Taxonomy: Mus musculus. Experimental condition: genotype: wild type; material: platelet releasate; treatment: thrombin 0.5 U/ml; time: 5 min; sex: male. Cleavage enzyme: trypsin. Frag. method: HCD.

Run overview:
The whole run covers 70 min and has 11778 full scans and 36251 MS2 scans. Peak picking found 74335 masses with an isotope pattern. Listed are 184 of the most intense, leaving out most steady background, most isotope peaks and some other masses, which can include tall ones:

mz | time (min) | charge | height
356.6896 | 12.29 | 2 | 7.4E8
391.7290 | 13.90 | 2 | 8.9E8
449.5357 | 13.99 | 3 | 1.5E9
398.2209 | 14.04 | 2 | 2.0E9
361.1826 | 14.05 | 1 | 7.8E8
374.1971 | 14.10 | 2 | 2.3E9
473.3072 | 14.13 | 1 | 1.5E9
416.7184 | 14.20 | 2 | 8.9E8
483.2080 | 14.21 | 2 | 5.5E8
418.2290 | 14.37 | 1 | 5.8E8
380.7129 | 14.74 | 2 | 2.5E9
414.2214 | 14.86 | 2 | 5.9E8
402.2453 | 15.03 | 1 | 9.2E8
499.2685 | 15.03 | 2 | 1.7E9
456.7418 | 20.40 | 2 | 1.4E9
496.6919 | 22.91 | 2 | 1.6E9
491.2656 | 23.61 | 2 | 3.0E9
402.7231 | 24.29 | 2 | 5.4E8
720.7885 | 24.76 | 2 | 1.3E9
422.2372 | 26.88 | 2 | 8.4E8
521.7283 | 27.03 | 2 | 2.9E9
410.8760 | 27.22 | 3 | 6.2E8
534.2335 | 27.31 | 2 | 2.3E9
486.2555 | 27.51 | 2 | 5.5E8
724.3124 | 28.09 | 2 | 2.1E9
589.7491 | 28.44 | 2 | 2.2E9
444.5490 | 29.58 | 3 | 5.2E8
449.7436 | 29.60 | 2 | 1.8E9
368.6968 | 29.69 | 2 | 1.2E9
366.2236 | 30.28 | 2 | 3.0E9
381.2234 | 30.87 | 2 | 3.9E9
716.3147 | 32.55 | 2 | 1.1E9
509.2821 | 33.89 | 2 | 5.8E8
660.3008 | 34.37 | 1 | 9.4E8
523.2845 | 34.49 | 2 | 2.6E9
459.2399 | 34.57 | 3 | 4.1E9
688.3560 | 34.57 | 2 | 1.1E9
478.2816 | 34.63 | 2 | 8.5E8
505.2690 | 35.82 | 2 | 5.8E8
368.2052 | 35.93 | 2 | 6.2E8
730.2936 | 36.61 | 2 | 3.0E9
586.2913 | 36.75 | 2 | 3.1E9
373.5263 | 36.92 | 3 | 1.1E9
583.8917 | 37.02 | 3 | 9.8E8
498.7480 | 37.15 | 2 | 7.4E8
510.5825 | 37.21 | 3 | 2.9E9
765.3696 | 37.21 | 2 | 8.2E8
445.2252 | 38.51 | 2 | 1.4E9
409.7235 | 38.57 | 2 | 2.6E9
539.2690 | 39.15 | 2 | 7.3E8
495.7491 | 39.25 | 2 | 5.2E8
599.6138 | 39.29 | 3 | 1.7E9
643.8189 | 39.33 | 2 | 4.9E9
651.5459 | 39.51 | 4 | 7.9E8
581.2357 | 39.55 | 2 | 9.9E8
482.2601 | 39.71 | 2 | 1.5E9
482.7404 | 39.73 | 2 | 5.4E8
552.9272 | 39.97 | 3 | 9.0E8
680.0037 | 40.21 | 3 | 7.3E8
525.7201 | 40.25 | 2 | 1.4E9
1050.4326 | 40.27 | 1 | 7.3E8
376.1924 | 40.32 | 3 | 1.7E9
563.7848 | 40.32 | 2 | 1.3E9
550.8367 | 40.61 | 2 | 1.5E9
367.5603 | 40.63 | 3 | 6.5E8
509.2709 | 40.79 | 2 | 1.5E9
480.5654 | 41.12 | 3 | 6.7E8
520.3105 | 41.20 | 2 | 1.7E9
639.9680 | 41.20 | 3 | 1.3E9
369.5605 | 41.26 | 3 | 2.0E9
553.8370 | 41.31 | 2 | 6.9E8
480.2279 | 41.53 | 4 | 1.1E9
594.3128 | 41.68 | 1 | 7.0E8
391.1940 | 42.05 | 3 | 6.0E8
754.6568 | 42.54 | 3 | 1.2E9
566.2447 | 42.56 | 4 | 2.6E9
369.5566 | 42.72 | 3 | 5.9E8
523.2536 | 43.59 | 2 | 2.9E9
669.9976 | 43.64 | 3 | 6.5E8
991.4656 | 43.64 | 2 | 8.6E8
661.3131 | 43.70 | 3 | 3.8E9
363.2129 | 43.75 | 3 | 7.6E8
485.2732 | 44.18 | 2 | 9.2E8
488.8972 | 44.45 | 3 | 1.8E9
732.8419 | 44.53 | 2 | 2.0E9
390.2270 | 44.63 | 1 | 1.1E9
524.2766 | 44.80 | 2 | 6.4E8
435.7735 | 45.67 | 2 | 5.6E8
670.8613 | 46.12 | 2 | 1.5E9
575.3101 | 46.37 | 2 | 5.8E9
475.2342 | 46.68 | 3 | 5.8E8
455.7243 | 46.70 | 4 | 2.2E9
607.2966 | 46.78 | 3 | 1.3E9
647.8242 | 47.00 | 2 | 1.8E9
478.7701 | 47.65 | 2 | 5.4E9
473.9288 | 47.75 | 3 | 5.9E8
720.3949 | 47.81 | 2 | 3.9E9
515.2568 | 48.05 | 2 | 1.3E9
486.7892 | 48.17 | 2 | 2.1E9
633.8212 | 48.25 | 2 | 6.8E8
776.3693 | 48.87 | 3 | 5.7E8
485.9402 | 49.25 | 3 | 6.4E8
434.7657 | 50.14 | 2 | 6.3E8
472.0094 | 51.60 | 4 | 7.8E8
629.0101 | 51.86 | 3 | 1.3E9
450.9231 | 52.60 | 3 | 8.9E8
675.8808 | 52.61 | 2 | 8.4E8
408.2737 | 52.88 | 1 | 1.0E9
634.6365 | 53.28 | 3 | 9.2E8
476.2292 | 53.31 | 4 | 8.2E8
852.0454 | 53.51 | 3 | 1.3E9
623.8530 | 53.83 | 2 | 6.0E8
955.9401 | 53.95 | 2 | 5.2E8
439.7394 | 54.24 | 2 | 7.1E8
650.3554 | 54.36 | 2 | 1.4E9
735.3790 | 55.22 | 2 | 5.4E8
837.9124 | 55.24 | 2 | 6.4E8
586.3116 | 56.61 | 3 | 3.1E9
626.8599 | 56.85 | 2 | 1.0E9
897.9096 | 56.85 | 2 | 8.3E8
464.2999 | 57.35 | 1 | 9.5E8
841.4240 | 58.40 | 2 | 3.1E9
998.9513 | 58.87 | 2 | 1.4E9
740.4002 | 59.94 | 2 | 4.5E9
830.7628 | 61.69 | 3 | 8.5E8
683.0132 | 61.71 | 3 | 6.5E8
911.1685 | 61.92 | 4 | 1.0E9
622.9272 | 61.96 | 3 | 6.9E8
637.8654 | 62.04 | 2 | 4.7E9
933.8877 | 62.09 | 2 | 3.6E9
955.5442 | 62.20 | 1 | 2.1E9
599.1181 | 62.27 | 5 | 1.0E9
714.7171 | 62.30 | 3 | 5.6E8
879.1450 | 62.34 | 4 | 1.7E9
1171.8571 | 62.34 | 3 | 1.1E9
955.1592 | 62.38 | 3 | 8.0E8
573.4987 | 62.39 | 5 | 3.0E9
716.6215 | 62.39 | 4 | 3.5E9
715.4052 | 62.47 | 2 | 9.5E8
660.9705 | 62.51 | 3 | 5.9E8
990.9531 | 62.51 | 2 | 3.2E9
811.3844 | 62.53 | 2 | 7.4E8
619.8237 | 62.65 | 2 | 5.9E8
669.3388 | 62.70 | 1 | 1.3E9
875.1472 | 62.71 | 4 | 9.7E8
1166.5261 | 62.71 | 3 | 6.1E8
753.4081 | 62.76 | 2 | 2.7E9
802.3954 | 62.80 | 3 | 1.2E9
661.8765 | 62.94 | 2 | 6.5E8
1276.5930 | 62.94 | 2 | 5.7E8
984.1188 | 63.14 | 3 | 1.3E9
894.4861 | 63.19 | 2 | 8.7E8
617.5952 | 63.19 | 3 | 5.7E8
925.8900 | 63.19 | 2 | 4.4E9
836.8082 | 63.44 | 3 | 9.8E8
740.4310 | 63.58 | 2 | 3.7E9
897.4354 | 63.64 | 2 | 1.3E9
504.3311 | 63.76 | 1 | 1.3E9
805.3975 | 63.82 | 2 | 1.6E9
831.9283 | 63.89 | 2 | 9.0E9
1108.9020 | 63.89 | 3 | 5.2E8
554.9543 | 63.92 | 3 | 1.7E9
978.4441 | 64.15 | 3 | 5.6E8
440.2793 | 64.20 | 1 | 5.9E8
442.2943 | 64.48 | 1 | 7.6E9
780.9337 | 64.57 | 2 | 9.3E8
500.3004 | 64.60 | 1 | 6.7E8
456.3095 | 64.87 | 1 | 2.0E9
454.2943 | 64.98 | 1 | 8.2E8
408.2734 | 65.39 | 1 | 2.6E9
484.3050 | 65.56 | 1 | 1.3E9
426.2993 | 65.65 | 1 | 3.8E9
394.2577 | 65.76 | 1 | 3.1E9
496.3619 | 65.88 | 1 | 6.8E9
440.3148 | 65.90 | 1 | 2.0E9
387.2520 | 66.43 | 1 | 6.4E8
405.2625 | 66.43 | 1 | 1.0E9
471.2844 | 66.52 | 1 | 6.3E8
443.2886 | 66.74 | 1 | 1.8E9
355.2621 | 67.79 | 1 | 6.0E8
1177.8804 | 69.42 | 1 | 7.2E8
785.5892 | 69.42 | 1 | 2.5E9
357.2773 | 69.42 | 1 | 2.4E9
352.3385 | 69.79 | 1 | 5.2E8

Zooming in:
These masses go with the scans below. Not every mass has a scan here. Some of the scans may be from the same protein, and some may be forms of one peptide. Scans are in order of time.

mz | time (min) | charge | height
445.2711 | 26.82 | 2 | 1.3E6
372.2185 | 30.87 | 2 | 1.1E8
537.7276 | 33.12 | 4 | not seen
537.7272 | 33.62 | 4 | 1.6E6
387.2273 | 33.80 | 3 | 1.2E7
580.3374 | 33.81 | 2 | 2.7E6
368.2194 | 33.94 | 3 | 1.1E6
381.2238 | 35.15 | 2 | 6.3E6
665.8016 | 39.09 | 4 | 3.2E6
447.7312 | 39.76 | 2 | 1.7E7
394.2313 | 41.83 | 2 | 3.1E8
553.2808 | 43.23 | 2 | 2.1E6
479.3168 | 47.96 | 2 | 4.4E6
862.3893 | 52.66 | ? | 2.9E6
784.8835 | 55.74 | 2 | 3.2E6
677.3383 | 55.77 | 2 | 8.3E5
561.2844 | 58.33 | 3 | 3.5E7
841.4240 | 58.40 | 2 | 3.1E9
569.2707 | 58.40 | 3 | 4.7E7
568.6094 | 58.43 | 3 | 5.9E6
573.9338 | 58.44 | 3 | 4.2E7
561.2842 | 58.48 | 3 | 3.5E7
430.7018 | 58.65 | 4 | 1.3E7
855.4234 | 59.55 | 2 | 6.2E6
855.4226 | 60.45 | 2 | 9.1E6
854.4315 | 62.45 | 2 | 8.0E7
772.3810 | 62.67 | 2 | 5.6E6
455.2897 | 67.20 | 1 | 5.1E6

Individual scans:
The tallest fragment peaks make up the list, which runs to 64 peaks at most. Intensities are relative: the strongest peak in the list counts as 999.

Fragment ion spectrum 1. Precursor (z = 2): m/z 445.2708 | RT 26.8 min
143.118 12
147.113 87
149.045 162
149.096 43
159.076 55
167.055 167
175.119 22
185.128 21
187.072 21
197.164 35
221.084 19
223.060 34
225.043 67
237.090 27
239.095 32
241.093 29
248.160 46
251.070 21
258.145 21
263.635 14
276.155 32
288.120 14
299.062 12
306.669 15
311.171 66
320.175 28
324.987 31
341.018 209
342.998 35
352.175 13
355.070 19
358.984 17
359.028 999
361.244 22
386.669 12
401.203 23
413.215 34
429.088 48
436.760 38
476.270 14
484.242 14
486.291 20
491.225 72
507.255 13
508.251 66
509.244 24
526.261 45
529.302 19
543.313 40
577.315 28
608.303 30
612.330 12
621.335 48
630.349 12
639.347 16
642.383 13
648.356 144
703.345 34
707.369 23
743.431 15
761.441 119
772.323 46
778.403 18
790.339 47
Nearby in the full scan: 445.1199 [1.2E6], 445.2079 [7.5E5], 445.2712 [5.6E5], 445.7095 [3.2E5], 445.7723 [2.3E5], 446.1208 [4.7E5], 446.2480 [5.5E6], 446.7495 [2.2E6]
Assigned peaks:
m/z 147.113: y1
m/z 248.160: y2
m/z 361.244: y3
m/z 436.760: parent-17^2
m/z 476.270: y4
m/z 529.302: b5
m/z 577.315: y5
m/z 630.349: y6-18
m/z 642.383: b6
m/z 648.356: y6
m/z 743.431: b7
m/z 761.441: y7
Putative peptide: KLATDLTK
Conf.: high

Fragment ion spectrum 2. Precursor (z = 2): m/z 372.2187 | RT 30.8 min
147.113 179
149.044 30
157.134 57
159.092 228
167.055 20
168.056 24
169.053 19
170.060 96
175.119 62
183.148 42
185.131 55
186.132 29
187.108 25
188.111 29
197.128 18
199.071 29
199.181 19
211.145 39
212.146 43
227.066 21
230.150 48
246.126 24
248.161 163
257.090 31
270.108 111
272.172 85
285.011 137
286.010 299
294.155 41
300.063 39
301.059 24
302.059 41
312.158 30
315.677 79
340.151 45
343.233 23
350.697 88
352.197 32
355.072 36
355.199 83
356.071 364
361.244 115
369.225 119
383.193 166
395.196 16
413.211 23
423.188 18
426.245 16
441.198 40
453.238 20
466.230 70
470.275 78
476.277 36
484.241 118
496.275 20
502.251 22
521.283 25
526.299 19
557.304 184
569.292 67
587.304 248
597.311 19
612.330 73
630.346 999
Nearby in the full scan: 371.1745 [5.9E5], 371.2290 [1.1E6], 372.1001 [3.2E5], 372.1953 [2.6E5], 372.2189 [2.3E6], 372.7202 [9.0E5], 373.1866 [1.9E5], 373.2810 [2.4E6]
Relative to scan 1, the neutral mass is about 146.10 Da lighter. Shared peaks include that scan's y1, y2 and y3. Moved by the same mass: that scan's b5 to 383.193 (b4 here), b6 to 496.275 (b5 here).
Assigned peaks:
m/z 147.113: y1
m/z 157.134: a2
m/z 185.131: b2
m/z 230.150: y2-18
m/z 248.161: y2
m/z 270.108: internal AT[Dehydrated]D
m/z 312.158: internal T[Dehydrated]DL
m/z 315.677: y6^2
m/z 343.233: y3-18
m/z 355.199: a4
m/z 361.244: y3
m/z 383.193: b4
m/z 496.275: b5
m/z 612.330: y6-18
m/z 630.346: y6
Putative peptide: LAT[Dehydrated]DLTK
Conf.: medium
Alternatives: LATD[Dehydrated]LTK (very low)

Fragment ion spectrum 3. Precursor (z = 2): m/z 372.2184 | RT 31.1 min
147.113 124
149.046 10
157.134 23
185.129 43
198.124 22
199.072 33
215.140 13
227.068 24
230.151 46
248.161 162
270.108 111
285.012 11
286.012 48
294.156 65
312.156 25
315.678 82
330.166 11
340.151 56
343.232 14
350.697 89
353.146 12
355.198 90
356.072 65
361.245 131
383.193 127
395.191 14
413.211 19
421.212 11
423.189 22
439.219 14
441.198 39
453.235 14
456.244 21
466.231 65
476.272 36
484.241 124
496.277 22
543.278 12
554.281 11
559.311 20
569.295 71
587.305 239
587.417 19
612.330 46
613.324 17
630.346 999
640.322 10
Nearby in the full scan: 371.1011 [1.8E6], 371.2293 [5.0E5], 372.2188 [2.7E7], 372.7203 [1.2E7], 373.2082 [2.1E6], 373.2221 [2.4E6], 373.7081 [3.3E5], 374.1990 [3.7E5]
Relative to scan 1, this peptide measures about 146.10 Da lighter. Recurring here: scan 1's y1, y2, y3 and y4. Moved by the same mass: scan 1's b5 to 383.193 (b4 here), b6 to 496.277 (b5 here).
Assigned peaks:
m/z 147.113: y1
m/z 157.134: a2
m/z 185.129: b2
m/z 199.072: internal T[Dehydrated]D
m/z 215.140: internal LT
m/z 230.151: y2-18
m/z 248.161: y2
m/z 270.108: internal AT[Dehydrated]D
m/z 312.156: internal T[Dehydrated]DL
m/z 315.678: y6^2
m/z 330.166: internal DLT
m/z 343.232: y3-18
m/z 355.198: a4
m/z 361.245: y3
m/z 383.193: b4
m/z 476.272: y4
m/z 496.277: b5
m/z 559.311: y5
m/z 612.330: y6-18
m/z 613.324: y6-17
m/z 630.346: y6
Putative peptide: LAT[Dehydrated]DLTK
Conf.: fairly high
Alternatives: LATD[Dehydrated]LTK (very low)

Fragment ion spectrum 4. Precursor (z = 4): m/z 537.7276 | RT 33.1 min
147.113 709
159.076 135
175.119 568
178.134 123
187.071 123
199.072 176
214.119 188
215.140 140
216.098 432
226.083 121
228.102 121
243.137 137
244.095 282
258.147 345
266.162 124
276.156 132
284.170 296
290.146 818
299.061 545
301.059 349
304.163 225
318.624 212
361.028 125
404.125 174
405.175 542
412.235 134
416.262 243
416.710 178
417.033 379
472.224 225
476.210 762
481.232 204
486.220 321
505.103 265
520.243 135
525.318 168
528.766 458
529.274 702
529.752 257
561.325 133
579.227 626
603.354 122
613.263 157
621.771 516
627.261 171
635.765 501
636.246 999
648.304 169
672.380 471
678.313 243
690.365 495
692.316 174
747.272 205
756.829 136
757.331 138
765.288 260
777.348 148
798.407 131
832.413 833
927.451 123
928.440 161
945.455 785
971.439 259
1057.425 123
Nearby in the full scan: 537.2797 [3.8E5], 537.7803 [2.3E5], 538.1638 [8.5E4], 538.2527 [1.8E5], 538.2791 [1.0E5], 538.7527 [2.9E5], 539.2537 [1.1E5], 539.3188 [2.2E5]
Assigned peaks:
m/z 175.119: y1
m/z 214.119: b2
m/z 290.146: y2
m/z 318.624: y5^2
m/z 405.175: y3
m/z 476.210: y4
m/z 579.227: b9^2
m/z 627.261: b10-17^2
m/z 635.765: b10^2
m/z 636.246: y5
m/z 692.316: b11^2
m/z 747.272: y6-18
m/z 756.829: b12^2
m/z 757.331: b12^2+i
m/z 765.288: y6
Putative peptide: VNKEC[Carbamidomethyl]C[Carbamidomethyl]H[Carbamidomethyl]GDLLEC[Carbamidomethyl]ADDR
Conf.: low
Alternatives: VNK[Carbamidomethyl]EC[Carbamidomethyl]C[Carbamidomethyl]HGDLLEC[Carbamidomethyl]ADDR (very low); [Carbamidomethyl]-VNKEC[Carbamidomethyl]C[Carbamidomethyl]HGDLLEC[Carbamidomethyl]ADDR (very low); VNKE[Carbamidomethyl]C[Carbamidomethyl]C[Carbamidomethyl]HGDLLEC[Carbamidomethyl]ADDR (very low)

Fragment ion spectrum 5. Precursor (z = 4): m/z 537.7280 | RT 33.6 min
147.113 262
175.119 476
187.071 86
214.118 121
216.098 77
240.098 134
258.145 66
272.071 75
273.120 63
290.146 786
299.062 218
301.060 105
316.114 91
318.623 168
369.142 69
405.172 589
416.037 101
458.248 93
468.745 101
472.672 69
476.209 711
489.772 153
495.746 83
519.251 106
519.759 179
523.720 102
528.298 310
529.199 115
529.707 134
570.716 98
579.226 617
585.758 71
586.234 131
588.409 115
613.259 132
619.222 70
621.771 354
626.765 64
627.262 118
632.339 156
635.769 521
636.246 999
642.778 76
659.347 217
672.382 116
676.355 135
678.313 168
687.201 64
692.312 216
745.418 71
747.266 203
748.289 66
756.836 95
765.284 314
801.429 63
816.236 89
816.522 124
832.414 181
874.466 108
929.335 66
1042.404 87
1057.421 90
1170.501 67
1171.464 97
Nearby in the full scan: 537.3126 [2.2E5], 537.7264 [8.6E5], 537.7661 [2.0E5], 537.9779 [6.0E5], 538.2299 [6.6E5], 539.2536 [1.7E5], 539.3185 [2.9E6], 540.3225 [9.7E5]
Assigned peaks:
m/z 175.119: y1
m/z 187.071: internal AD
m/z 214.118: b2
m/z 258.145: internal KE
m/z 273.120: y2-17
m/z 290.146: y2
m/z 318.623: y5^2
m/z 405.172: y3
m/z 476.209: y4
m/z 570.716: b9-17^2
m/z 579.226: b9^2
m/z 626.765: b10-18^2
m/z 627.262: b10-17^2
m/z 635.769: b10^2
m/z 636.246: y5
m/z 692.312: b11^2
m/z 747.266: y6-18
m/z 756.836: b12^2
m/z 765.284: y6
Putative peptide: VNKEC[Carbamidomethyl]C[Carbamidomethyl]H[Carbamidomethyl]GDLLEC[Carbamidomethyl]ADDR
Conf.: low
Alternatives: VNK[Carbamidomethyl]EC[Carbamidomethyl]C[Carbamidomethyl]HGDLLEC[Carbamidomethyl]ADDR (very low); [Carbamidomethyl]-VNKEC[Carbamidomethyl]C[Carbamidomethyl]HGDLLEC[Carbamidomethyl]ADDR (very low); VNKE[Carbamidomethyl]C[Carbamidomethyl]C[Carbamidomethyl]HGDLLEC[Carbamidomethyl]ADDR (very low)

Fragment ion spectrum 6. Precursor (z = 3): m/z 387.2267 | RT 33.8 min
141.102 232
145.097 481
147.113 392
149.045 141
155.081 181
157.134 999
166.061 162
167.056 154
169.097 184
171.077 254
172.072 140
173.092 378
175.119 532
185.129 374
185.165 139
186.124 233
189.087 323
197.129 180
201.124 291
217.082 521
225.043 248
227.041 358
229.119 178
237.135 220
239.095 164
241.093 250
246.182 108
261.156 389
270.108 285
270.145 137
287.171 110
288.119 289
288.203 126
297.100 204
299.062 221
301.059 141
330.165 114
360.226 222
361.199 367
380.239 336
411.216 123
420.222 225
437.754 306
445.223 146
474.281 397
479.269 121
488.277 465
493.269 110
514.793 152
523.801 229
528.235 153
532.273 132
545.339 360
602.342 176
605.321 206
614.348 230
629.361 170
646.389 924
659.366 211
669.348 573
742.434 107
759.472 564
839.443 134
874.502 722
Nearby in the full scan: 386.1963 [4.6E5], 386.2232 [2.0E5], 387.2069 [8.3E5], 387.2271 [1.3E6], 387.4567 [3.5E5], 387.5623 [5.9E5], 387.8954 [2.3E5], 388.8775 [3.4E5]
Relative to scan 3, the neutral mass is about 416.24 Da heavier. Recurring here: scan 3's b2 and y1. Moved by the same mass, divided by the ion's charge: that scan's y6^2 to 523.801 (y9^2 here).
Assigned peaks:
m/z 147.113: y1
m/z 157.134: a2
m/z 185.129: b2
m/z 261.156: y2
m/z 270.108: internal ATD-18
m/z 288.119: internal ATD
m/z 330.165: internal TDL
m/z 360.226: y3
m/z 380.239: y6^2
m/z 437.754: y7^2
m/z 479.269: y8-18^2
m/z 488.277: y8^2
m/z 514.793: y9-18^2
m/z 523.801: y9^2
m/z 545.339: y4
m/z 629.361: y5-17
m/z 646.389: y5
m/z 759.472: y6
m/z 874.502: y7
Putative peptide: LATDLTK[Carbamidomethyl]VNK
Conf.: fairly high

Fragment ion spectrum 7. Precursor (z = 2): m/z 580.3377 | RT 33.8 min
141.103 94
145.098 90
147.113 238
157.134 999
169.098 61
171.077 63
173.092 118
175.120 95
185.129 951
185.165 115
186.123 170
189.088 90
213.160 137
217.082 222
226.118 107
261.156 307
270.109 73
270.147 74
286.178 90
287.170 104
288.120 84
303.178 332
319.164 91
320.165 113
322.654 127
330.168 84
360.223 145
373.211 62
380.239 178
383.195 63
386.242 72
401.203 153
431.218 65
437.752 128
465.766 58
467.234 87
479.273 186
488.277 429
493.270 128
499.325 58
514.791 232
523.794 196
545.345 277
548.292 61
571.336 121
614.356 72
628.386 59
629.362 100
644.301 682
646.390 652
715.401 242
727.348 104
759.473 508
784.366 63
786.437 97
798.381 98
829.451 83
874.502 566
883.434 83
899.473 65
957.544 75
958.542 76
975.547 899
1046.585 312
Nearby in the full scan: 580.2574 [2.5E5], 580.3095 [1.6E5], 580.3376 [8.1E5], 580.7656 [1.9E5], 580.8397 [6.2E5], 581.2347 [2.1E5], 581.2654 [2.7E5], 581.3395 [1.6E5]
The same neutral mass as scan 6, in a different charge state and at about the same time. Shared peaks include that scan's y4, y5, y6, y6^2, y7, y7^2, y8^2 and y9^2.
Assigned peaks:
m/z 145.098: internal AT-28
m/z 147.113: y1
m/z 157.134: a2
m/z 173.092: internal AT
m/z 185.129: b2
m/z 189.088: internal TD-28
m/z 217.082: internal TD
m/z 261.156: y2
m/z 270.109: internal ATD-18
m/z 286.178: b3
m/z 287.170: internal TK[Carbamidomethyl]
m/z 288.120: internal ATD
m/z 330.168: internal TDL
m/z 360.223: y3
m/z 373.211: a4
m/z 380.239: y6^2
m/z 383.195: b4-18
m/z 386.242: internal TK[Carbamidomethyl]V
m/z 401.203: b4
m/z 437.752: y7^2
m/z 479.273: y8-18^2
m/z 488.277: y8^2
m/z 499.325: internal LTK[Carbamidomethyl]V
m/z 514.791: y9-18^2
m/z 523.794: y9^2
m/z 545.345: y4
m/z 571.336: parent-18^2
m/z 628.386: y5-18
m/z 629.362: y5-17
m/z 646.390: y5
m/z 759.473: y6
m/z 874.502: y7
m/z 957.544: y8-18
m/z 958.542: y8-18+i
m/z 975.547: y8
m/z 1046.585: y9
Putative peptide: LATDLTK[Carbamidomethyl]VNK
Conf.: fairly high

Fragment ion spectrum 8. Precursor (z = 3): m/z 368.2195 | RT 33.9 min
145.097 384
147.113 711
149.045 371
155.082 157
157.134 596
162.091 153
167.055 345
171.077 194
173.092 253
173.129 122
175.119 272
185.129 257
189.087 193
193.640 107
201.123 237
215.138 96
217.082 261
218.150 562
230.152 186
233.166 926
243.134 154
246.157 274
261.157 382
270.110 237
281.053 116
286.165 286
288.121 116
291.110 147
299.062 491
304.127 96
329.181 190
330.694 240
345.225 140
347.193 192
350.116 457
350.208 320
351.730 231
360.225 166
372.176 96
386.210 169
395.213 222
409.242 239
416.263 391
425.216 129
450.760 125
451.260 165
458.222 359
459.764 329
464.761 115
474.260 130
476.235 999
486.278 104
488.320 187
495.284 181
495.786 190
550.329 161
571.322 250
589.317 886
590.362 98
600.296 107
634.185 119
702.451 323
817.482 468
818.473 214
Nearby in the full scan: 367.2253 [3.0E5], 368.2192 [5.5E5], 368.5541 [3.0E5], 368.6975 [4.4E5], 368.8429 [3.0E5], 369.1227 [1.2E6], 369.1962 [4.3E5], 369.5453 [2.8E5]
Compared with scan 6, the neutral mass is about 57.02 Da lighter. The peaks in common include scan 6's b2, y1, y2 and y3. Shifted by that mass, divided by the ion's charge: scan 6's y4 to 488.320, y6 to 702.451, y6^2 to 351.730, y7 to 817.482, y7^2 to 409.242.
Assigned peaks:
m/z 147.113: y1
m/z 157.134: a2
m/z 185.129: b2
m/z 261.157: y2
m/z 270.110: internal ATD-18
m/z 288.121: internal ATD
m/z 351.730: y6^2
m/z 360.225: y3
m/z 409.242: y7^2
m/z 450.760: y8-18^2
m/z 451.260: y8-17^2
m/z 459.764: y8^2
m/z 486.278: y9-18^2
m/z 488.320: y4
m/z 495.284: y9^2
m/z 495.786: y9^2+i
m/z 702.451: y6
m/z 817.482: y7
Putative peptide: LATDLTKVNK
Conf.: high

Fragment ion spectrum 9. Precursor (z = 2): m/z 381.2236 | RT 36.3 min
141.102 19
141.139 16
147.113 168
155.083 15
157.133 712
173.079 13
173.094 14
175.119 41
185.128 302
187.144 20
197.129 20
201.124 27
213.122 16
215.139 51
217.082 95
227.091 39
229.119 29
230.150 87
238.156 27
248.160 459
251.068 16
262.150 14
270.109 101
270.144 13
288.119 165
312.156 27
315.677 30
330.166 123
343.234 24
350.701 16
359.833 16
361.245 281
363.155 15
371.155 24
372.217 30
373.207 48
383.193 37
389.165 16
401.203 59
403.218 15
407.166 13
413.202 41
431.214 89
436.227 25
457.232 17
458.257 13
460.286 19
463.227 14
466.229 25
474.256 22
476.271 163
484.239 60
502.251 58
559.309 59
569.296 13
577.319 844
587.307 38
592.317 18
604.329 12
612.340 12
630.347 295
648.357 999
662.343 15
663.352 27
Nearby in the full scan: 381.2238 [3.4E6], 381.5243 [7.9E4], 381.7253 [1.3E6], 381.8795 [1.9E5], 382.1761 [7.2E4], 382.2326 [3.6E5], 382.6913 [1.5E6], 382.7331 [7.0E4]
Compared with scan 3, the neutral mass is about 18.01 Da heavier. Shared peaks include scan 3's b2, y1, y2, y3 and y4. Shifted by that mass: that scan's b4 to 401.203, y5 to 577.319, y6 to 648.357.
Assigned peaks:
m/z 147.113: y1
m/z 157.133: a2
m/z 185.128: b2
m/z 187.144: internal LT-28
m/z 197.129: internal LT-18
m/z 201.124: internal DL-28
m/z 215.139: internal LT
m/z 217.082: internal TD
m/z 229.119: internal DL
m/z 230.150: y2-18
m/z 248.160: y2
m/z 270.109: internal ATD-18
m/z 288.119: internal ATD
m/z 312.156: internal TDL-18
m/z 315.677: y6-18^2
m/z 330.166: internal TDL
m/z 343.234: y3-18
m/z 361.245: y3
m/z 372.217: parent-18^2
m/z 373.207: a4
m/z 383.193: b4-18
m/z 401.203: b4
m/z 431.214: internal TDLT
m/z 458.257: y4-18
m/z 476.271: y4
m/z 559.309: y5-18
m/z 577.319: y5
m/z 630.347: y6-18
m/z 648.357: y6
Putative peptide: LATDLTK
Conf.: high

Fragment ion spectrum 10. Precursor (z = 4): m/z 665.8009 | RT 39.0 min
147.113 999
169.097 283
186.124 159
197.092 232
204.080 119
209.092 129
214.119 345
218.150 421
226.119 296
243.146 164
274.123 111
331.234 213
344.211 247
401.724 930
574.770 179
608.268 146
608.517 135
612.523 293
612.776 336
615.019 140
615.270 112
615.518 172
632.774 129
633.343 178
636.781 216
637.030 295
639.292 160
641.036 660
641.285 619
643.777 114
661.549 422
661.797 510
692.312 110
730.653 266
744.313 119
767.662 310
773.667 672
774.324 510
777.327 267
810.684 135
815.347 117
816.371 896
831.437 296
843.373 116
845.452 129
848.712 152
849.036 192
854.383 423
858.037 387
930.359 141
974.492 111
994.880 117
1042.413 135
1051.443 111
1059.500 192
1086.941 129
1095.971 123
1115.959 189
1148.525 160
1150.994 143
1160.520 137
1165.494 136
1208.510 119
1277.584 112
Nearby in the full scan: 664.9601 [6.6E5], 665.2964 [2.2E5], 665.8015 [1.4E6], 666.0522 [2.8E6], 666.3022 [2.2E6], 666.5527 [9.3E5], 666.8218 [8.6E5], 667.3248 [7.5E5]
Assigned peaks:
m/z 147.113: y1
m/z 186.124: a2
m/z 197.092: b2-17
m/z 214.119: b2
m/z 218.150: y2
m/z 243.146: internal NK
m/z 331.234: y3
m/z 344.211: y6^2
m/z 401.724: y7^2
m/z 574.770: y10^2
m/z 612.523: y20^4
m/z 612.776: y20^4+i
m/z 639.292: y11^2
m/z 641.036: y21^4
m/z 641.285: y21^4+i
m/z 661.549: parent-17^4
m/z 661.797: parent-17^4+i
m/z 692.312: b11^2
m/z 730.653: y18^3
m/z 773.667: y19^3
m/z 777.327: b19^3
m/z 816.371: y20^3
m/z 854.383: y21^3
m/z 1042.413: b8
m/z 1148.525: y10
m/z 1150.994: y19-18^2
m/z 1165.494: b19^2
m/z 1277.584: y11
Putative peptide: VNKEC[Carbamidomethyl]C[Carbamidomethyl]H[Carbamidomethyl]GDLLEC[Carbamidomethyl]ADDRAELAK
Conf.: low
Alternatives: VNK[Carbamidomethyl]EC[Carbamidomethyl]C[Carbamidomethyl]HGDLLEC[Carbamidomethyl]ADDRAELAK (very low); VNKE[Carbamidomethyl]C[Carbamidomethyl]C[Carbamidomethyl]HGDLLEC[Carbamidomethyl]ADDRAELAK (very low)

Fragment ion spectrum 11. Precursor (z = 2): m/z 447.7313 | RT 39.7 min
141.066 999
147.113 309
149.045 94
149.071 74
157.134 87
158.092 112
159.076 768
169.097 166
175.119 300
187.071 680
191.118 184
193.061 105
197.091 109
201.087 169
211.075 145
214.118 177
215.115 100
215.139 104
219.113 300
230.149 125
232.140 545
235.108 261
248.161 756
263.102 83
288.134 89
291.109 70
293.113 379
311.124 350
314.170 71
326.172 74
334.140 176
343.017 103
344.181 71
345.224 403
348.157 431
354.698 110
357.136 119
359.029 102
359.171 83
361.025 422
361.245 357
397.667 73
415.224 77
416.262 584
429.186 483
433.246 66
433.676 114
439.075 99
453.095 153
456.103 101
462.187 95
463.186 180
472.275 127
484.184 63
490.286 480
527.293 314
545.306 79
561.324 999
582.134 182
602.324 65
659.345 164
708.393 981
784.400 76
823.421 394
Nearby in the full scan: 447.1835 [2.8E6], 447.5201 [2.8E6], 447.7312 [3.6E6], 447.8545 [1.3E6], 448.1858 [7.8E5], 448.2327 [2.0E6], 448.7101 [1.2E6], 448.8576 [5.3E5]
Assigned peaks:
m/z 147.113: y1
m/z 159.076: a2
m/z 187.071: b2
m/z 230.149: y2-18
m/z 248.161: y2
m/z 314.170: internal AEI
m/z 326.172: internal EIT-18
m/z 334.140: b3
m/z 344.181: internal EIT
m/z 348.157: internal FAE
m/z 354.698: y6^2
m/z 361.245: y3
m/z 472.275: y4-18
m/z 490.286: y4
m/z 561.324: y5
m/z 708.393: y6
m/z 823.421: y7
Putative peptide: ADFAEITK
Conf.: high

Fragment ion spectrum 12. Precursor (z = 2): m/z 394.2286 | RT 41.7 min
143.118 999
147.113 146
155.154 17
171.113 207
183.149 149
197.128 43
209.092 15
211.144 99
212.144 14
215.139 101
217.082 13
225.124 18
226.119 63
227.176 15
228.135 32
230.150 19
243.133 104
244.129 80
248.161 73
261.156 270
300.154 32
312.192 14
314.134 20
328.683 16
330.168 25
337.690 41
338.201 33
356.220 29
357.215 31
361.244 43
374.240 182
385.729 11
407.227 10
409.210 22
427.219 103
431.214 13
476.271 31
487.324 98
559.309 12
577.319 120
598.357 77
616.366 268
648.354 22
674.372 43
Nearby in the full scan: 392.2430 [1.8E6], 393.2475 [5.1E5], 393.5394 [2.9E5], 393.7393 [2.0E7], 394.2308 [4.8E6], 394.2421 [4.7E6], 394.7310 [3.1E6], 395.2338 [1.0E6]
Compared with scan 9, this peptide measures about 26.01 Da heavier. Shared peaks include scan 9's y1, y2, y3, y4, y5 and y6. Moved by the same mass: that scan's b2 to 211.144, b4 to 427.219.
Assigned peaks:
m/z 147.113: y1
m/z 183.149: a2
m/z 211.144: b2
m/z 230.150: y2-18
m/z 248.161: y2
m/z 312.192: b3
m/z 330.168: internal TDL
m/z 361.244: y3
m/z 409.210: b4-18
m/z 427.219: b4
m/z 431.214: internal TDLT
m/z 476.271: y4
m/z 559.309: y5-18
m/z 577.319: y5
m/z 648.354: y6
Putative peptide: [Delta:H(2)C(2)]-LATDLTK
Conf.: medium

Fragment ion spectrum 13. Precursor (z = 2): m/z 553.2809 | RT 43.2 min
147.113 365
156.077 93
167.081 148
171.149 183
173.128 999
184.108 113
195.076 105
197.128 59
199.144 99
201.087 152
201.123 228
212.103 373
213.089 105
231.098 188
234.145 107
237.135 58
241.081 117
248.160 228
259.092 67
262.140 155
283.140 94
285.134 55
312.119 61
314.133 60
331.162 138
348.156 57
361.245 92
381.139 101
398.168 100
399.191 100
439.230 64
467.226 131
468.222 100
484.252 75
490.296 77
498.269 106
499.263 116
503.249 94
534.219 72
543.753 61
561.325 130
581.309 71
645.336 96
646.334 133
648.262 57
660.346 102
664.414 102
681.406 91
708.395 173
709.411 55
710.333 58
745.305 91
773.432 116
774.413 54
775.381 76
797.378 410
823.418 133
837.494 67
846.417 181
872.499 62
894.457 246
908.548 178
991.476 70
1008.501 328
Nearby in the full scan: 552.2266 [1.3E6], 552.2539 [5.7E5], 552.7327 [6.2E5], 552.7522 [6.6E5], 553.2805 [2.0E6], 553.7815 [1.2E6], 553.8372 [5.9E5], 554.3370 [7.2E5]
Against scan 11, this peptide measures about 211.10 Da heavier. The peaks in common include that scan's y1, y2, y3, y5, y6 and y7. Shifted by that mass: scan 11's b2 to 398.168 (b4 here).
Assigned peaks:
m/z 147.113: y1
m/z 184.108: a2
m/z 195.076: b2-17
m/z 212.103: b2
m/z 248.160: y2
m/z 283.140: b3
m/z 348.156: internal FAE
m/z 361.245: y3
m/z 381.139: b4-17
m/z 398.168: b4
m/z 561.325: y5
m/z 708.395: y6
m/z 823.418: y7
m/z 894.457: y8
m/z 991.476: y9-17
m/z 1008.501: y9
Putative peptide: PNADFAEITK
Conf.: high

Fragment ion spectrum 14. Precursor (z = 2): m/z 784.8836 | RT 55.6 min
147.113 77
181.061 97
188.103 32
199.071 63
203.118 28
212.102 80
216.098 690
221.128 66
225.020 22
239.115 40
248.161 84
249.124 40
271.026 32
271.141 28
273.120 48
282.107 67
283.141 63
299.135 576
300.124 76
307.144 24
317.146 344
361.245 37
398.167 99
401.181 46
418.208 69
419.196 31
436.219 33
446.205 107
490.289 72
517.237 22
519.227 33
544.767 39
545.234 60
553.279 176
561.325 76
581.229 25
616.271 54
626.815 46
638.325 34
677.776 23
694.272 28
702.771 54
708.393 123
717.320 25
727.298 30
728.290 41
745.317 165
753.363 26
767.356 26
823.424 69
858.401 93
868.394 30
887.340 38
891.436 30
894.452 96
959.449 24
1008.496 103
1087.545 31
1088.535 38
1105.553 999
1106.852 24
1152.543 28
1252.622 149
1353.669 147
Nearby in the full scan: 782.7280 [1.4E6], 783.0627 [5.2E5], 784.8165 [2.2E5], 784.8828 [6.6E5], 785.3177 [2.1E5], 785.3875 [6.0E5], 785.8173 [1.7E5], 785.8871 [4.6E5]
Relative to scan 13, the neutral mass is about 463.21 Da heavier. The peaks in common include scan 13's y1, y2, y3, y5, y6, y7, y8 and y9.
Assigned peaks:
m/z 147.113: y1
m/z 188.103: a2
m/z 199.071: b2-17
m/z 212.102: internal PN
m/z 216.098: b2
m/z 221.128: internal TF-28
m/z 248.161: y2
m/z 249.124: internal TF
m/z 283.141: internal PNA
m/z 299.135: b3-18
m/z 317.146: b3
m/z 361.245: y3
m/z 398.167: internal PNAD
m/z 446.205: b4-18
m/z 490.289: y4
m/z 544.767: y10-17^2
m/z 545.234: internal PNADF
m/z 553.279: y10^2
m/z 561.325: y5
m/z 616.271: internal PNADFA
m/z 626.815: y11^2
m/z 708.393: y6
m/z 823.424: y7
m/z 894.452: y8
m/z 1008.496: y9
m/z 1087.545: y10-18
m/z 1088.535: y10-17
m/z 1105.553: y10
m/z 1252.622: y11
m/z 1353.669: y12
Putative peptide: SQTFPNADFAEITK
Conf.: high

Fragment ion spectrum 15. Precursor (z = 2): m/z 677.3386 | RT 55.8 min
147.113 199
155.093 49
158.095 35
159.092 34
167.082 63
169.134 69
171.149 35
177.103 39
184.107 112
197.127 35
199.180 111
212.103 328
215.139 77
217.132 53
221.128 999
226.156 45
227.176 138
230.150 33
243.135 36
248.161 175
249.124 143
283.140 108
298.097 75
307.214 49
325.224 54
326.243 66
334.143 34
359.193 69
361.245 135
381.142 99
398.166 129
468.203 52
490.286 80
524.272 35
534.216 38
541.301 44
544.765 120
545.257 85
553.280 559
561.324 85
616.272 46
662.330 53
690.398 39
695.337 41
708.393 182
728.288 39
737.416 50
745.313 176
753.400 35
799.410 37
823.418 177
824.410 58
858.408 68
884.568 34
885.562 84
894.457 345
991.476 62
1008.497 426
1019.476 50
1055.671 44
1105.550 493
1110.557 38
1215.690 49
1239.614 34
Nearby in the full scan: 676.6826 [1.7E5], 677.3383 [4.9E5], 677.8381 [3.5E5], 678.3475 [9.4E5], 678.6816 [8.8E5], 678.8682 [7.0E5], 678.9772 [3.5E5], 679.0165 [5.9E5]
Relative to scan 14, the neutral mass is about 215.09 Da lighter. The two peak together, so the shorter may have broken off the longer in the ion source. The peaks in common include that scan's y4, y5, y6, y7, y8, y9, y10 and y10^2.
Assigned peaks:
m/z 147.113: y1
m/z 184.107: internal PN-28
m/z 197.127: internal IT-18
m/z 212.103: internal PN
m/z 215.139: internal IT
m/z 221.128: a2
m/z 230.150: y2-18
m/z 243.135: internal EI
m/z 248.161: y2
m/z 249.124: b2
m/z 283.140: internal PNA
m/z 361.245: y3
m/z 398.166: internal PNAD
m/z 490.286: y4
m/z 544.765: y10-17^2
m/z 553.280: y10^2
m/z 561.324: y5
m/z 616.272: internal PNADFA
m/z 708.393: y6
m/z 823.418: y7
m/z 894.457: y8
m/z 991.476: y9-17
m/z 1008.497: y9
m/z 1105.550: y10
Putative peptide: TFPNADFAEITK
Conf.: high

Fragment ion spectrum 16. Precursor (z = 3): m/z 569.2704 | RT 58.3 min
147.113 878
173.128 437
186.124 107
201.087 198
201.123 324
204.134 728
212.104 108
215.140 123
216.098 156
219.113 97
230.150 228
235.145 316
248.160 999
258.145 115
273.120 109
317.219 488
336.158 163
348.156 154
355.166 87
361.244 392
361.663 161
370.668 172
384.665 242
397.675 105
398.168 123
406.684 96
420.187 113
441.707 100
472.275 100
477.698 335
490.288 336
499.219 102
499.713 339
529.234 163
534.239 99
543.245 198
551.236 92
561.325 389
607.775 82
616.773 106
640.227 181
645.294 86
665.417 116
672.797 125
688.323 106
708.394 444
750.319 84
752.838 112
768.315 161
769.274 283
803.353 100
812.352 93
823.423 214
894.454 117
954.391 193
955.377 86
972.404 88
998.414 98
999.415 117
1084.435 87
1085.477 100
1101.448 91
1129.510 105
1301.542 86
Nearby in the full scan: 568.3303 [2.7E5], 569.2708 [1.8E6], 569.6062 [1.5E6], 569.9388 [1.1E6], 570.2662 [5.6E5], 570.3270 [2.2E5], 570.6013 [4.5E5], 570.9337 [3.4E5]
Assigned peaks: -
Putative peptide: unassigned

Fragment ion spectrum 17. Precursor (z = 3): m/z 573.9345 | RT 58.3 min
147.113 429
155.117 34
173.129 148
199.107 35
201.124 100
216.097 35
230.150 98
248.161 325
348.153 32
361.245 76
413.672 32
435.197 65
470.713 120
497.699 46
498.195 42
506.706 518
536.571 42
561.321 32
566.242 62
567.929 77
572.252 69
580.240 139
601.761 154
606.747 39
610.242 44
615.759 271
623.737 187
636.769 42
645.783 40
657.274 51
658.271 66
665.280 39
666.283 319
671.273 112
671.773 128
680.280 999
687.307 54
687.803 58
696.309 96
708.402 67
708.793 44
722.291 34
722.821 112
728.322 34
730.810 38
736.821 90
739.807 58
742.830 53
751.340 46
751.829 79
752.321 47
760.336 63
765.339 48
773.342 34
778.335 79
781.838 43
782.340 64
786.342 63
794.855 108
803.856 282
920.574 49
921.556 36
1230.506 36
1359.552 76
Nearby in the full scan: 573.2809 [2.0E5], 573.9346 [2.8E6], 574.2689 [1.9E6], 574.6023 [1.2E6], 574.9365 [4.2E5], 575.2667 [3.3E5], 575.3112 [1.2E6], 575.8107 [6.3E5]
Compared with scan 14, this peptide measures about 151.03 Da heavier. Shared peaks include scan 14's y1, y2, y3, y5 and y6.
Assigned peaks:
m/z 147.113: y1
m/z 173.129: a2
m/z 201.124: b2
m/z 230.150: y2-18
m/z 248.161: y2
m/z 348.153: internal FAE
m/z 361.245: y3
m/z 561.321: y5
m/z 567.929: parent-18^3
m/z 572.252: y10^2
m/z 645.783: y11^2
m/z 687.307: y12-18^2
m/z 687.803: y12-17^2
m/z 696.309: y12^2
m/z 708.402: y6
m/z 751.340: y13-18^2
m/z 751.829: y13-17^2
m/z 760.336: y13^2
m/z 794.855: y14-18^2
m/z 803.856: y14^2
m/z 1230.506: b11
m/z 1359.552: b12
Putative peptide: LSQTFPNADFAEITK with a calcium ion in place of two protons (+37.947 Da); the site is not settled
Conf.: fairly high

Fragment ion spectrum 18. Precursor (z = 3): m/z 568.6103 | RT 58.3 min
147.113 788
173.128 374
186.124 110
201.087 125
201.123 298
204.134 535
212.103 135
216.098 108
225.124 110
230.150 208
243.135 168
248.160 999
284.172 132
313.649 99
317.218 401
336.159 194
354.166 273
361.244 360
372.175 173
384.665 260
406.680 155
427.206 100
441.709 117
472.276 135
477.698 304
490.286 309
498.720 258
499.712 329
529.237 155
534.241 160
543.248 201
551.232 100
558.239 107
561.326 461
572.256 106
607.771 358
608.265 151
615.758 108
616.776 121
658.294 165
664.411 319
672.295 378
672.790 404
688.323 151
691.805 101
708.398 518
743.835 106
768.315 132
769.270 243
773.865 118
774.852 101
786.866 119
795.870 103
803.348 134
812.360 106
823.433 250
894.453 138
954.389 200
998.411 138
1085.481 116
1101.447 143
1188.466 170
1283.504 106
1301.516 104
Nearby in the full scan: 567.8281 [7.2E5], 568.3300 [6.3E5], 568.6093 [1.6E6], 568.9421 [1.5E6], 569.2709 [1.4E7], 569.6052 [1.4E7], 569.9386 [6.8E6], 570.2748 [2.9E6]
Assigned peaks: -
Putative peptide: unassigned

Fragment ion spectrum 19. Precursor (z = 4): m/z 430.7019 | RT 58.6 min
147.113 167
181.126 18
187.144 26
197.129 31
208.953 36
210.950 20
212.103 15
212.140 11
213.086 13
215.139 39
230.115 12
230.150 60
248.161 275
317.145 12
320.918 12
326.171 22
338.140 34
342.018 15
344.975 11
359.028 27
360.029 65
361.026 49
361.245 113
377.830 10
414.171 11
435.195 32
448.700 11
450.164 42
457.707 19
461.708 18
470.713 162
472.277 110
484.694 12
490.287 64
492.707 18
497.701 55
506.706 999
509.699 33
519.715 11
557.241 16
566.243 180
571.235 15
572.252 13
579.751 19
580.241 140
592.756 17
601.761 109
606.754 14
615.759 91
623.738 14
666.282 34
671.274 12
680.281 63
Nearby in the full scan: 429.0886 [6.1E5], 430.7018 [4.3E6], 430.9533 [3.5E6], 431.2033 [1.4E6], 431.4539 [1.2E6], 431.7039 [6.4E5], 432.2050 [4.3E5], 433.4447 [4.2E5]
Assigned peaks:
m/z 147.113: y1
m/z 181.126: y3^2
m/z 230.150: y2-18
m/z 248.161: y2
m/z 317.145: internal SQT
m/z 361.245: y3
m/z 472.277: y4-18
m/z 490.287: y4
m/z 572.252: y10^2
Putative peptide: LSQTFPNADFAEITK plus a calcium ion in place of two protons (+37.947 Da), site not determined
Conf.: low

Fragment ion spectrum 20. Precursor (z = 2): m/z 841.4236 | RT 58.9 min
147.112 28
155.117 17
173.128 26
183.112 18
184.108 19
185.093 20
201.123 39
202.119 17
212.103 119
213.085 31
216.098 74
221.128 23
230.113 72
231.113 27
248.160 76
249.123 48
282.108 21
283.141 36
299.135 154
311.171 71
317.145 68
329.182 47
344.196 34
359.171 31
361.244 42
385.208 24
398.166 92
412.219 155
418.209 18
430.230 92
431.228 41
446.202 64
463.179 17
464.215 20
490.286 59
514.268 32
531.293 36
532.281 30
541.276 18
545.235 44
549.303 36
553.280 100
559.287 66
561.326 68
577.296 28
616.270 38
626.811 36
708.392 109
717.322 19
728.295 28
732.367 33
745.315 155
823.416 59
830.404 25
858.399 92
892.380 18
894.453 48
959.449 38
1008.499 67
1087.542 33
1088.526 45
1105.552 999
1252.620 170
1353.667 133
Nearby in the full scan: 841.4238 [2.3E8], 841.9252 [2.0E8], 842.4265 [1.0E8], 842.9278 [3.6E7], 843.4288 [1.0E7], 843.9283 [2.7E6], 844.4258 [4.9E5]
Against scan 17, this peptide measures about 37.95 Da lighter. The peaks in common include that scan's b2, y1, y2, y3, y5 and y6. Moved by the same mass, divided by the ion's charge: scan 17's y10^2 to 553.280, y11^2 to 626.811.
Assigned peaks:
m/z 147.112: y1
m/z 173.128: a2
m/z 183.112: b2-18
m/z 184.108: internal PN-28
m/z 201.123: b2
m/z 202.119: internal QT-28
m/z 212.103: internal PN
m/z 216.098: internal SQ
m/z 221.128: internal TF-28
m/z 230.113: internal QT
m/z 231.113: internal TF-18
m/z 248.160: y2
m/z 249.123: internal TF
m/z 283.141: internal PNA
m/z 299.135: internal SQT-18
m/z 311.171: b3-18
m/z 317.145: internal SQT
m/z 329.182: b3
m/z 359.171: internal FPN
m/z 361.244: y3
m/z 398.166: internal PNAD
m/z 430.230: b4
m/z 463.179: internal DFAE
m/z 464.215: internal SQTF
m/z 490.286: y4
m/z 545.235: internal PNADF
m/z 549.303: a5
m/z 553.280: y10^2
m/z 559.287: b5-18
m/z 561.326: y5
m/z 577.296: b5
m/z 616.270: internal PNADFA
m/z 626.811: y11^2
m/z 708.392: y6
m/z 732.367: y13-18^2
m/z 823.416: y7
m/z 894.453: y8
m/z 1008.499: y9
m/z 1087.542: y10-18
m/z 1088.526: y10-17
m/z 1105.552: y10
m/z 1252.620: y11
m/z 1353.667: y12
Putative peptide: LSQTFPNADFAEITK
Conf.: high

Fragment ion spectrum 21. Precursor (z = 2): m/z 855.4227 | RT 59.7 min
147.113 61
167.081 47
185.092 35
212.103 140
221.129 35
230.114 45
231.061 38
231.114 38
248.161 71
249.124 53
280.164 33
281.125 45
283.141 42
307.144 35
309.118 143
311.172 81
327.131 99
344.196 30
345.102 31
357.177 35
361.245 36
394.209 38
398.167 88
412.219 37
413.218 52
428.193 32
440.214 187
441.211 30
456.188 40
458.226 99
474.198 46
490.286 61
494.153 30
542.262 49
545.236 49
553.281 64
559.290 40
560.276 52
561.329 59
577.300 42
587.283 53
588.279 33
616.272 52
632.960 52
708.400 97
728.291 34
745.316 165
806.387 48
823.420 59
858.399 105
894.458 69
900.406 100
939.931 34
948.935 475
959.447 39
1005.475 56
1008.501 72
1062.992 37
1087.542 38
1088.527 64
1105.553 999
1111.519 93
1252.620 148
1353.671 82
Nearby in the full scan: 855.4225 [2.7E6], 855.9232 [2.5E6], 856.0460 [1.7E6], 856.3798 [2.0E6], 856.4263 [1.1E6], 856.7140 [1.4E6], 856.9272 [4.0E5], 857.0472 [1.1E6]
Relative to scan 20, the neutral mass is about 28.00 Da heavier. Recurring here: scan 20's y6, y7, y8, y9, y10, y10^2, y11 and y12. Shifted by that mass: scan 20's b3 to 357.177, b4 to 458.226.
Assigned peaks:
m/z 147.113: y1
m/z 212.103: internal PN
m/z 221.129: internal TF-28
m/z 230.114: internal QT
m/z 231.114: internal TF-18
m/z 248.161: y2
m/z 249.124: internal TF
m/z 283.141: internal PNA
m/z 357.177: b3
m/z 361.245: y3
m/z 398.167: internal PNAD
m/z 440.214: b4-18
m/z 458.226: b4
m/z 490.286: y4
m/z 545.236: internal PNADF
m/z 553.281: y10^2
m/z 561.329: y5
m/z 587.283: b5-18
m/z 616.272: internal PNADFA
m/z 708.400: y6
m/z 806.387: y7-17
m/z 823.420: y7
m/z 894.458: y8
m/z 1008.501: y9
m/z 1087.542: y10-18
m/z 1088.527: y10-17
m/z 1105.553: y10
m/z 1252.620: y11
m/z 1353.671: y12
Putative peptide: [Formyl]-LSQTFPNADFAEITK
Conf.: medium
Alternatives: LS[Formyl]QTFPNADFAEITK (very low)

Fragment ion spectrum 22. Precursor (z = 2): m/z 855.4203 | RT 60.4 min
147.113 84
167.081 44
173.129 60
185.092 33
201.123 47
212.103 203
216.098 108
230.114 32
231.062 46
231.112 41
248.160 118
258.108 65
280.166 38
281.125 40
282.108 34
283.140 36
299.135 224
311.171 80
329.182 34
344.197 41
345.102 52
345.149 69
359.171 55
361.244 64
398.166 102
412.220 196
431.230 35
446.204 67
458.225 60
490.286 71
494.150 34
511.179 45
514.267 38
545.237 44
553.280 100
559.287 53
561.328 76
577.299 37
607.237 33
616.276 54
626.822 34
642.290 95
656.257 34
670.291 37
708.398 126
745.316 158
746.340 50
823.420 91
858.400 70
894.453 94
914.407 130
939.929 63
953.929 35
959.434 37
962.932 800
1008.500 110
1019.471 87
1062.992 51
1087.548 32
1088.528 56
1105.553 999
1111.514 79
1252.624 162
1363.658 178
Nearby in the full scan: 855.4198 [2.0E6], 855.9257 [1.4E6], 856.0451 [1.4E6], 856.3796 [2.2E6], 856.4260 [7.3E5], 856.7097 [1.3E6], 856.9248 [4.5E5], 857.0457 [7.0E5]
Relative to scan 20, this peptide measures about 27.99 Da heavier. Shared peaks include that scan's y5, y6, y7, y8, y9, y10, y10^2 and y11. Moved by the same mass: that scan's b4 to 458.225.
Assigned peaks:
m/z 147.113: y1
m/z 173.129: a2
m/z 201.123: b2
m/z 212.103: internal PN
m/z 216.098: internal SQ
m/z 230.114: internal QT[Formyl]-28
m/z 248.160: y2
m/z 258.108: internal QT[Formyl]
m/z 283.140: internal PNA
m/z 311.171: b3-18
m/z 329.182: b3
m/z 359.171: internal FPN
m/z 361.244: y3
m/z 398.166: internal PNAD
m/z 458.225: b4
m/z 490.286: y4
m/z 545.237: internal PNADF
m/z 553.280: y10^2
m/z 561.328: y5
m/z 616.276: internal PNADFA
m/z 708.398: y6
m/z 823.420: y7
m/z 894.453: y8
m/z 1008.500: y9
m/z 1087.548: y10-18
m/z 1088.528: y10-17
m/z 1105.553: y10
m/z 1252.624: y11
m/z 1363.658: y12-18
Putative peptide: LSQT[Formyl]FPNADFAEITK
Conf.: fairly high

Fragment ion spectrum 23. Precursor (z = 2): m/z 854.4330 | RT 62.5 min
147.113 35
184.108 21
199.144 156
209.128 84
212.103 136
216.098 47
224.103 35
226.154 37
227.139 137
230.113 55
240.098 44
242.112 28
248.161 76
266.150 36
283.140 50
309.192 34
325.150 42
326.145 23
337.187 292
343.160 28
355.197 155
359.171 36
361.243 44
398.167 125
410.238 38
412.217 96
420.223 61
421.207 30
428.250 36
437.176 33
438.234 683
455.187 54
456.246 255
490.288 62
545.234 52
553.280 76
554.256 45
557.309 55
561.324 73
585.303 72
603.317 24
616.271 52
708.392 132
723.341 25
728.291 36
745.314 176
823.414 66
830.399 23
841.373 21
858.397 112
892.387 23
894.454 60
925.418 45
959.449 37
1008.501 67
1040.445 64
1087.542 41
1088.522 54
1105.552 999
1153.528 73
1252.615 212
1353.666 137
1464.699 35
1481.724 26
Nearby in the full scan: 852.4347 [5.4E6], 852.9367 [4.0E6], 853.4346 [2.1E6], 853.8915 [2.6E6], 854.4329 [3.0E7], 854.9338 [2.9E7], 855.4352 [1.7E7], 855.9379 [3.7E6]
Compared with scan 20, this peptide measures about 26.02 Da heavier. The peaks in common include scan 20's y6, y7, y8, y9, y10, y10^2, y11 and y12. Moved by the same mass: scan 20's b2 to 227.139, b3 to 355.197, b4 to 456.246, b5 to 603.317.
Assigned peaks:
m/z 147.113: y1
m/z 184.108: internal PN-28
m/z 199.144: a2
m/z 209.128: b2-18
m/z 212.103: internal PN
m/z 216.098: internal SQ
m/z 227.139: b2
m/z 230.113: internal QT
m/z 248.161: y2
m/z 283.140: internal PNA
m/z 337.187: b3-18
m/z 355.197: b3
m/z 359.171: internal FPN
m/z 361.243: y3
m/z 398.167: internal PNAD
m/z 412.217: y7^2
m/z 428.250: a4
m/z 438.234: b4-18
m/z 456.246: b4
m/z 490.288: y4
m/z 545.234: internal PNADF
m/z 553.280: y10^2
m/z 561.324: y5
m/z 585.303: b5-18
m/z 603.317: b5
m/z 616.271: internal PNADFA
m/z 708.392: y6
m/z 823.414: y7
m/z 894.454: y8
m/z 1008.501: y9
m/z 1087.542: y10-18
m/z 1088.522: y10-17
m/z 1105.552: y10
m/z 1252.615: y11
m/z 1353.666: y12
m/z 1464.699: y13-17
m/z 1481.724: y13
Putative peptide: [Delta:H(2)C(2)]-LSQTFPNADFAEITK
Conf.: fairly high

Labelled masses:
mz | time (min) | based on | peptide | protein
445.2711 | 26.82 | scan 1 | KLATDLTK | Alb
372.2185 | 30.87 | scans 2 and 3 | LAT[Dehydrated]DLTK (site uncertain) | Alb
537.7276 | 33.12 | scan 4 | VNKEC[Carbamidomethyl]C[Carbamidomethyl]H[Carbamidomethyl]GDLLEC[Carbamidomethyl]ADDR (only a guess) | Alb, if the peptide is right
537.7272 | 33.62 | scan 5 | VNKEC[Carbamidomethyl]C[Carbamidomethyl]H[Carbamidomethyl]GDLLEC[Carbamidomethyl]ADDR (only a guess) | Alb, if the peptide is right
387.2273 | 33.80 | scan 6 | LATDLTK[Carbamidomethyl]VNK | Alb
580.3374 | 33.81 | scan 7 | LATDLTK[Carbamidomethyl]VNK | Alb
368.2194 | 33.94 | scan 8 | LATDLTKVNK | Alb
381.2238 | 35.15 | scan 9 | LATDLTK | Alb
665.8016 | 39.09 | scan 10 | VNKEC[Carbamidomethyl]C[Carbamidomethyl]H[Carbamidomethyl]GDLLEC[Carbamidomethyl]ADDRAELAK (only a guess) | Alb, if the peptide is right
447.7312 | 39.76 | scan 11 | ADFAEITK | Alb
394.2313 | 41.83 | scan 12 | [Delta:H(2)C(2)]-LATDLTK (uncertain) | Alb, if the peptide is right
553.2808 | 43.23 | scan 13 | PNADFAEITK | Alb
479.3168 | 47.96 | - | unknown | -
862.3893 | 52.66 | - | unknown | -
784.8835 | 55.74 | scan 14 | SQTFPNADFAEITK | Alb
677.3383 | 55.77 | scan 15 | TFPNADFAEITK | Alb
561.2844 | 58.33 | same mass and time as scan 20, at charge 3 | LSQTFPNADFAEITK | Alb
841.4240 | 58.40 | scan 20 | LSQTFPNADFAEITK | Alb
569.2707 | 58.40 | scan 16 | unknown | -
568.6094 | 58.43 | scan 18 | unknown | -
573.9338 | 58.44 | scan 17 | LSQTFPNADFAEITK + a calcium ion in place of two protons (+37.947 Da) (site open) | Alb
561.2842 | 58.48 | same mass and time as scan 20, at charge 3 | LSQTFPNADFAEITK | Alb
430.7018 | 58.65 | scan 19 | LSQTFPNADFAEITK + a calcium ion in place of two protons (+37.947 Da) (site open) (only a guess) | Alb, if the peptide is right
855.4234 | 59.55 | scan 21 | [Formyl]-LSQTFPNADFAEITK (site uncertain) | Alb
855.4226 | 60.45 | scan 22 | LSQT[Formyl]FPNADFAEITK | Alb
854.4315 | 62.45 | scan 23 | [Delta:H(2)C(2)]-LSQTFPNADFAEITK | Alb
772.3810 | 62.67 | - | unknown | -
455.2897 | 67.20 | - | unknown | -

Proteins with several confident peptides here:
- Scans 1, 2, 3, 6, 7, 8, 9, 11, 13, 14, 15, 17, 20, 21, 22 and 23: 8 peptides of Albumin (Alb, P07724). These scans cover residues 243-267 of its 608 residues. Scans 4, 5, 10, 12 and 19 may belong here too.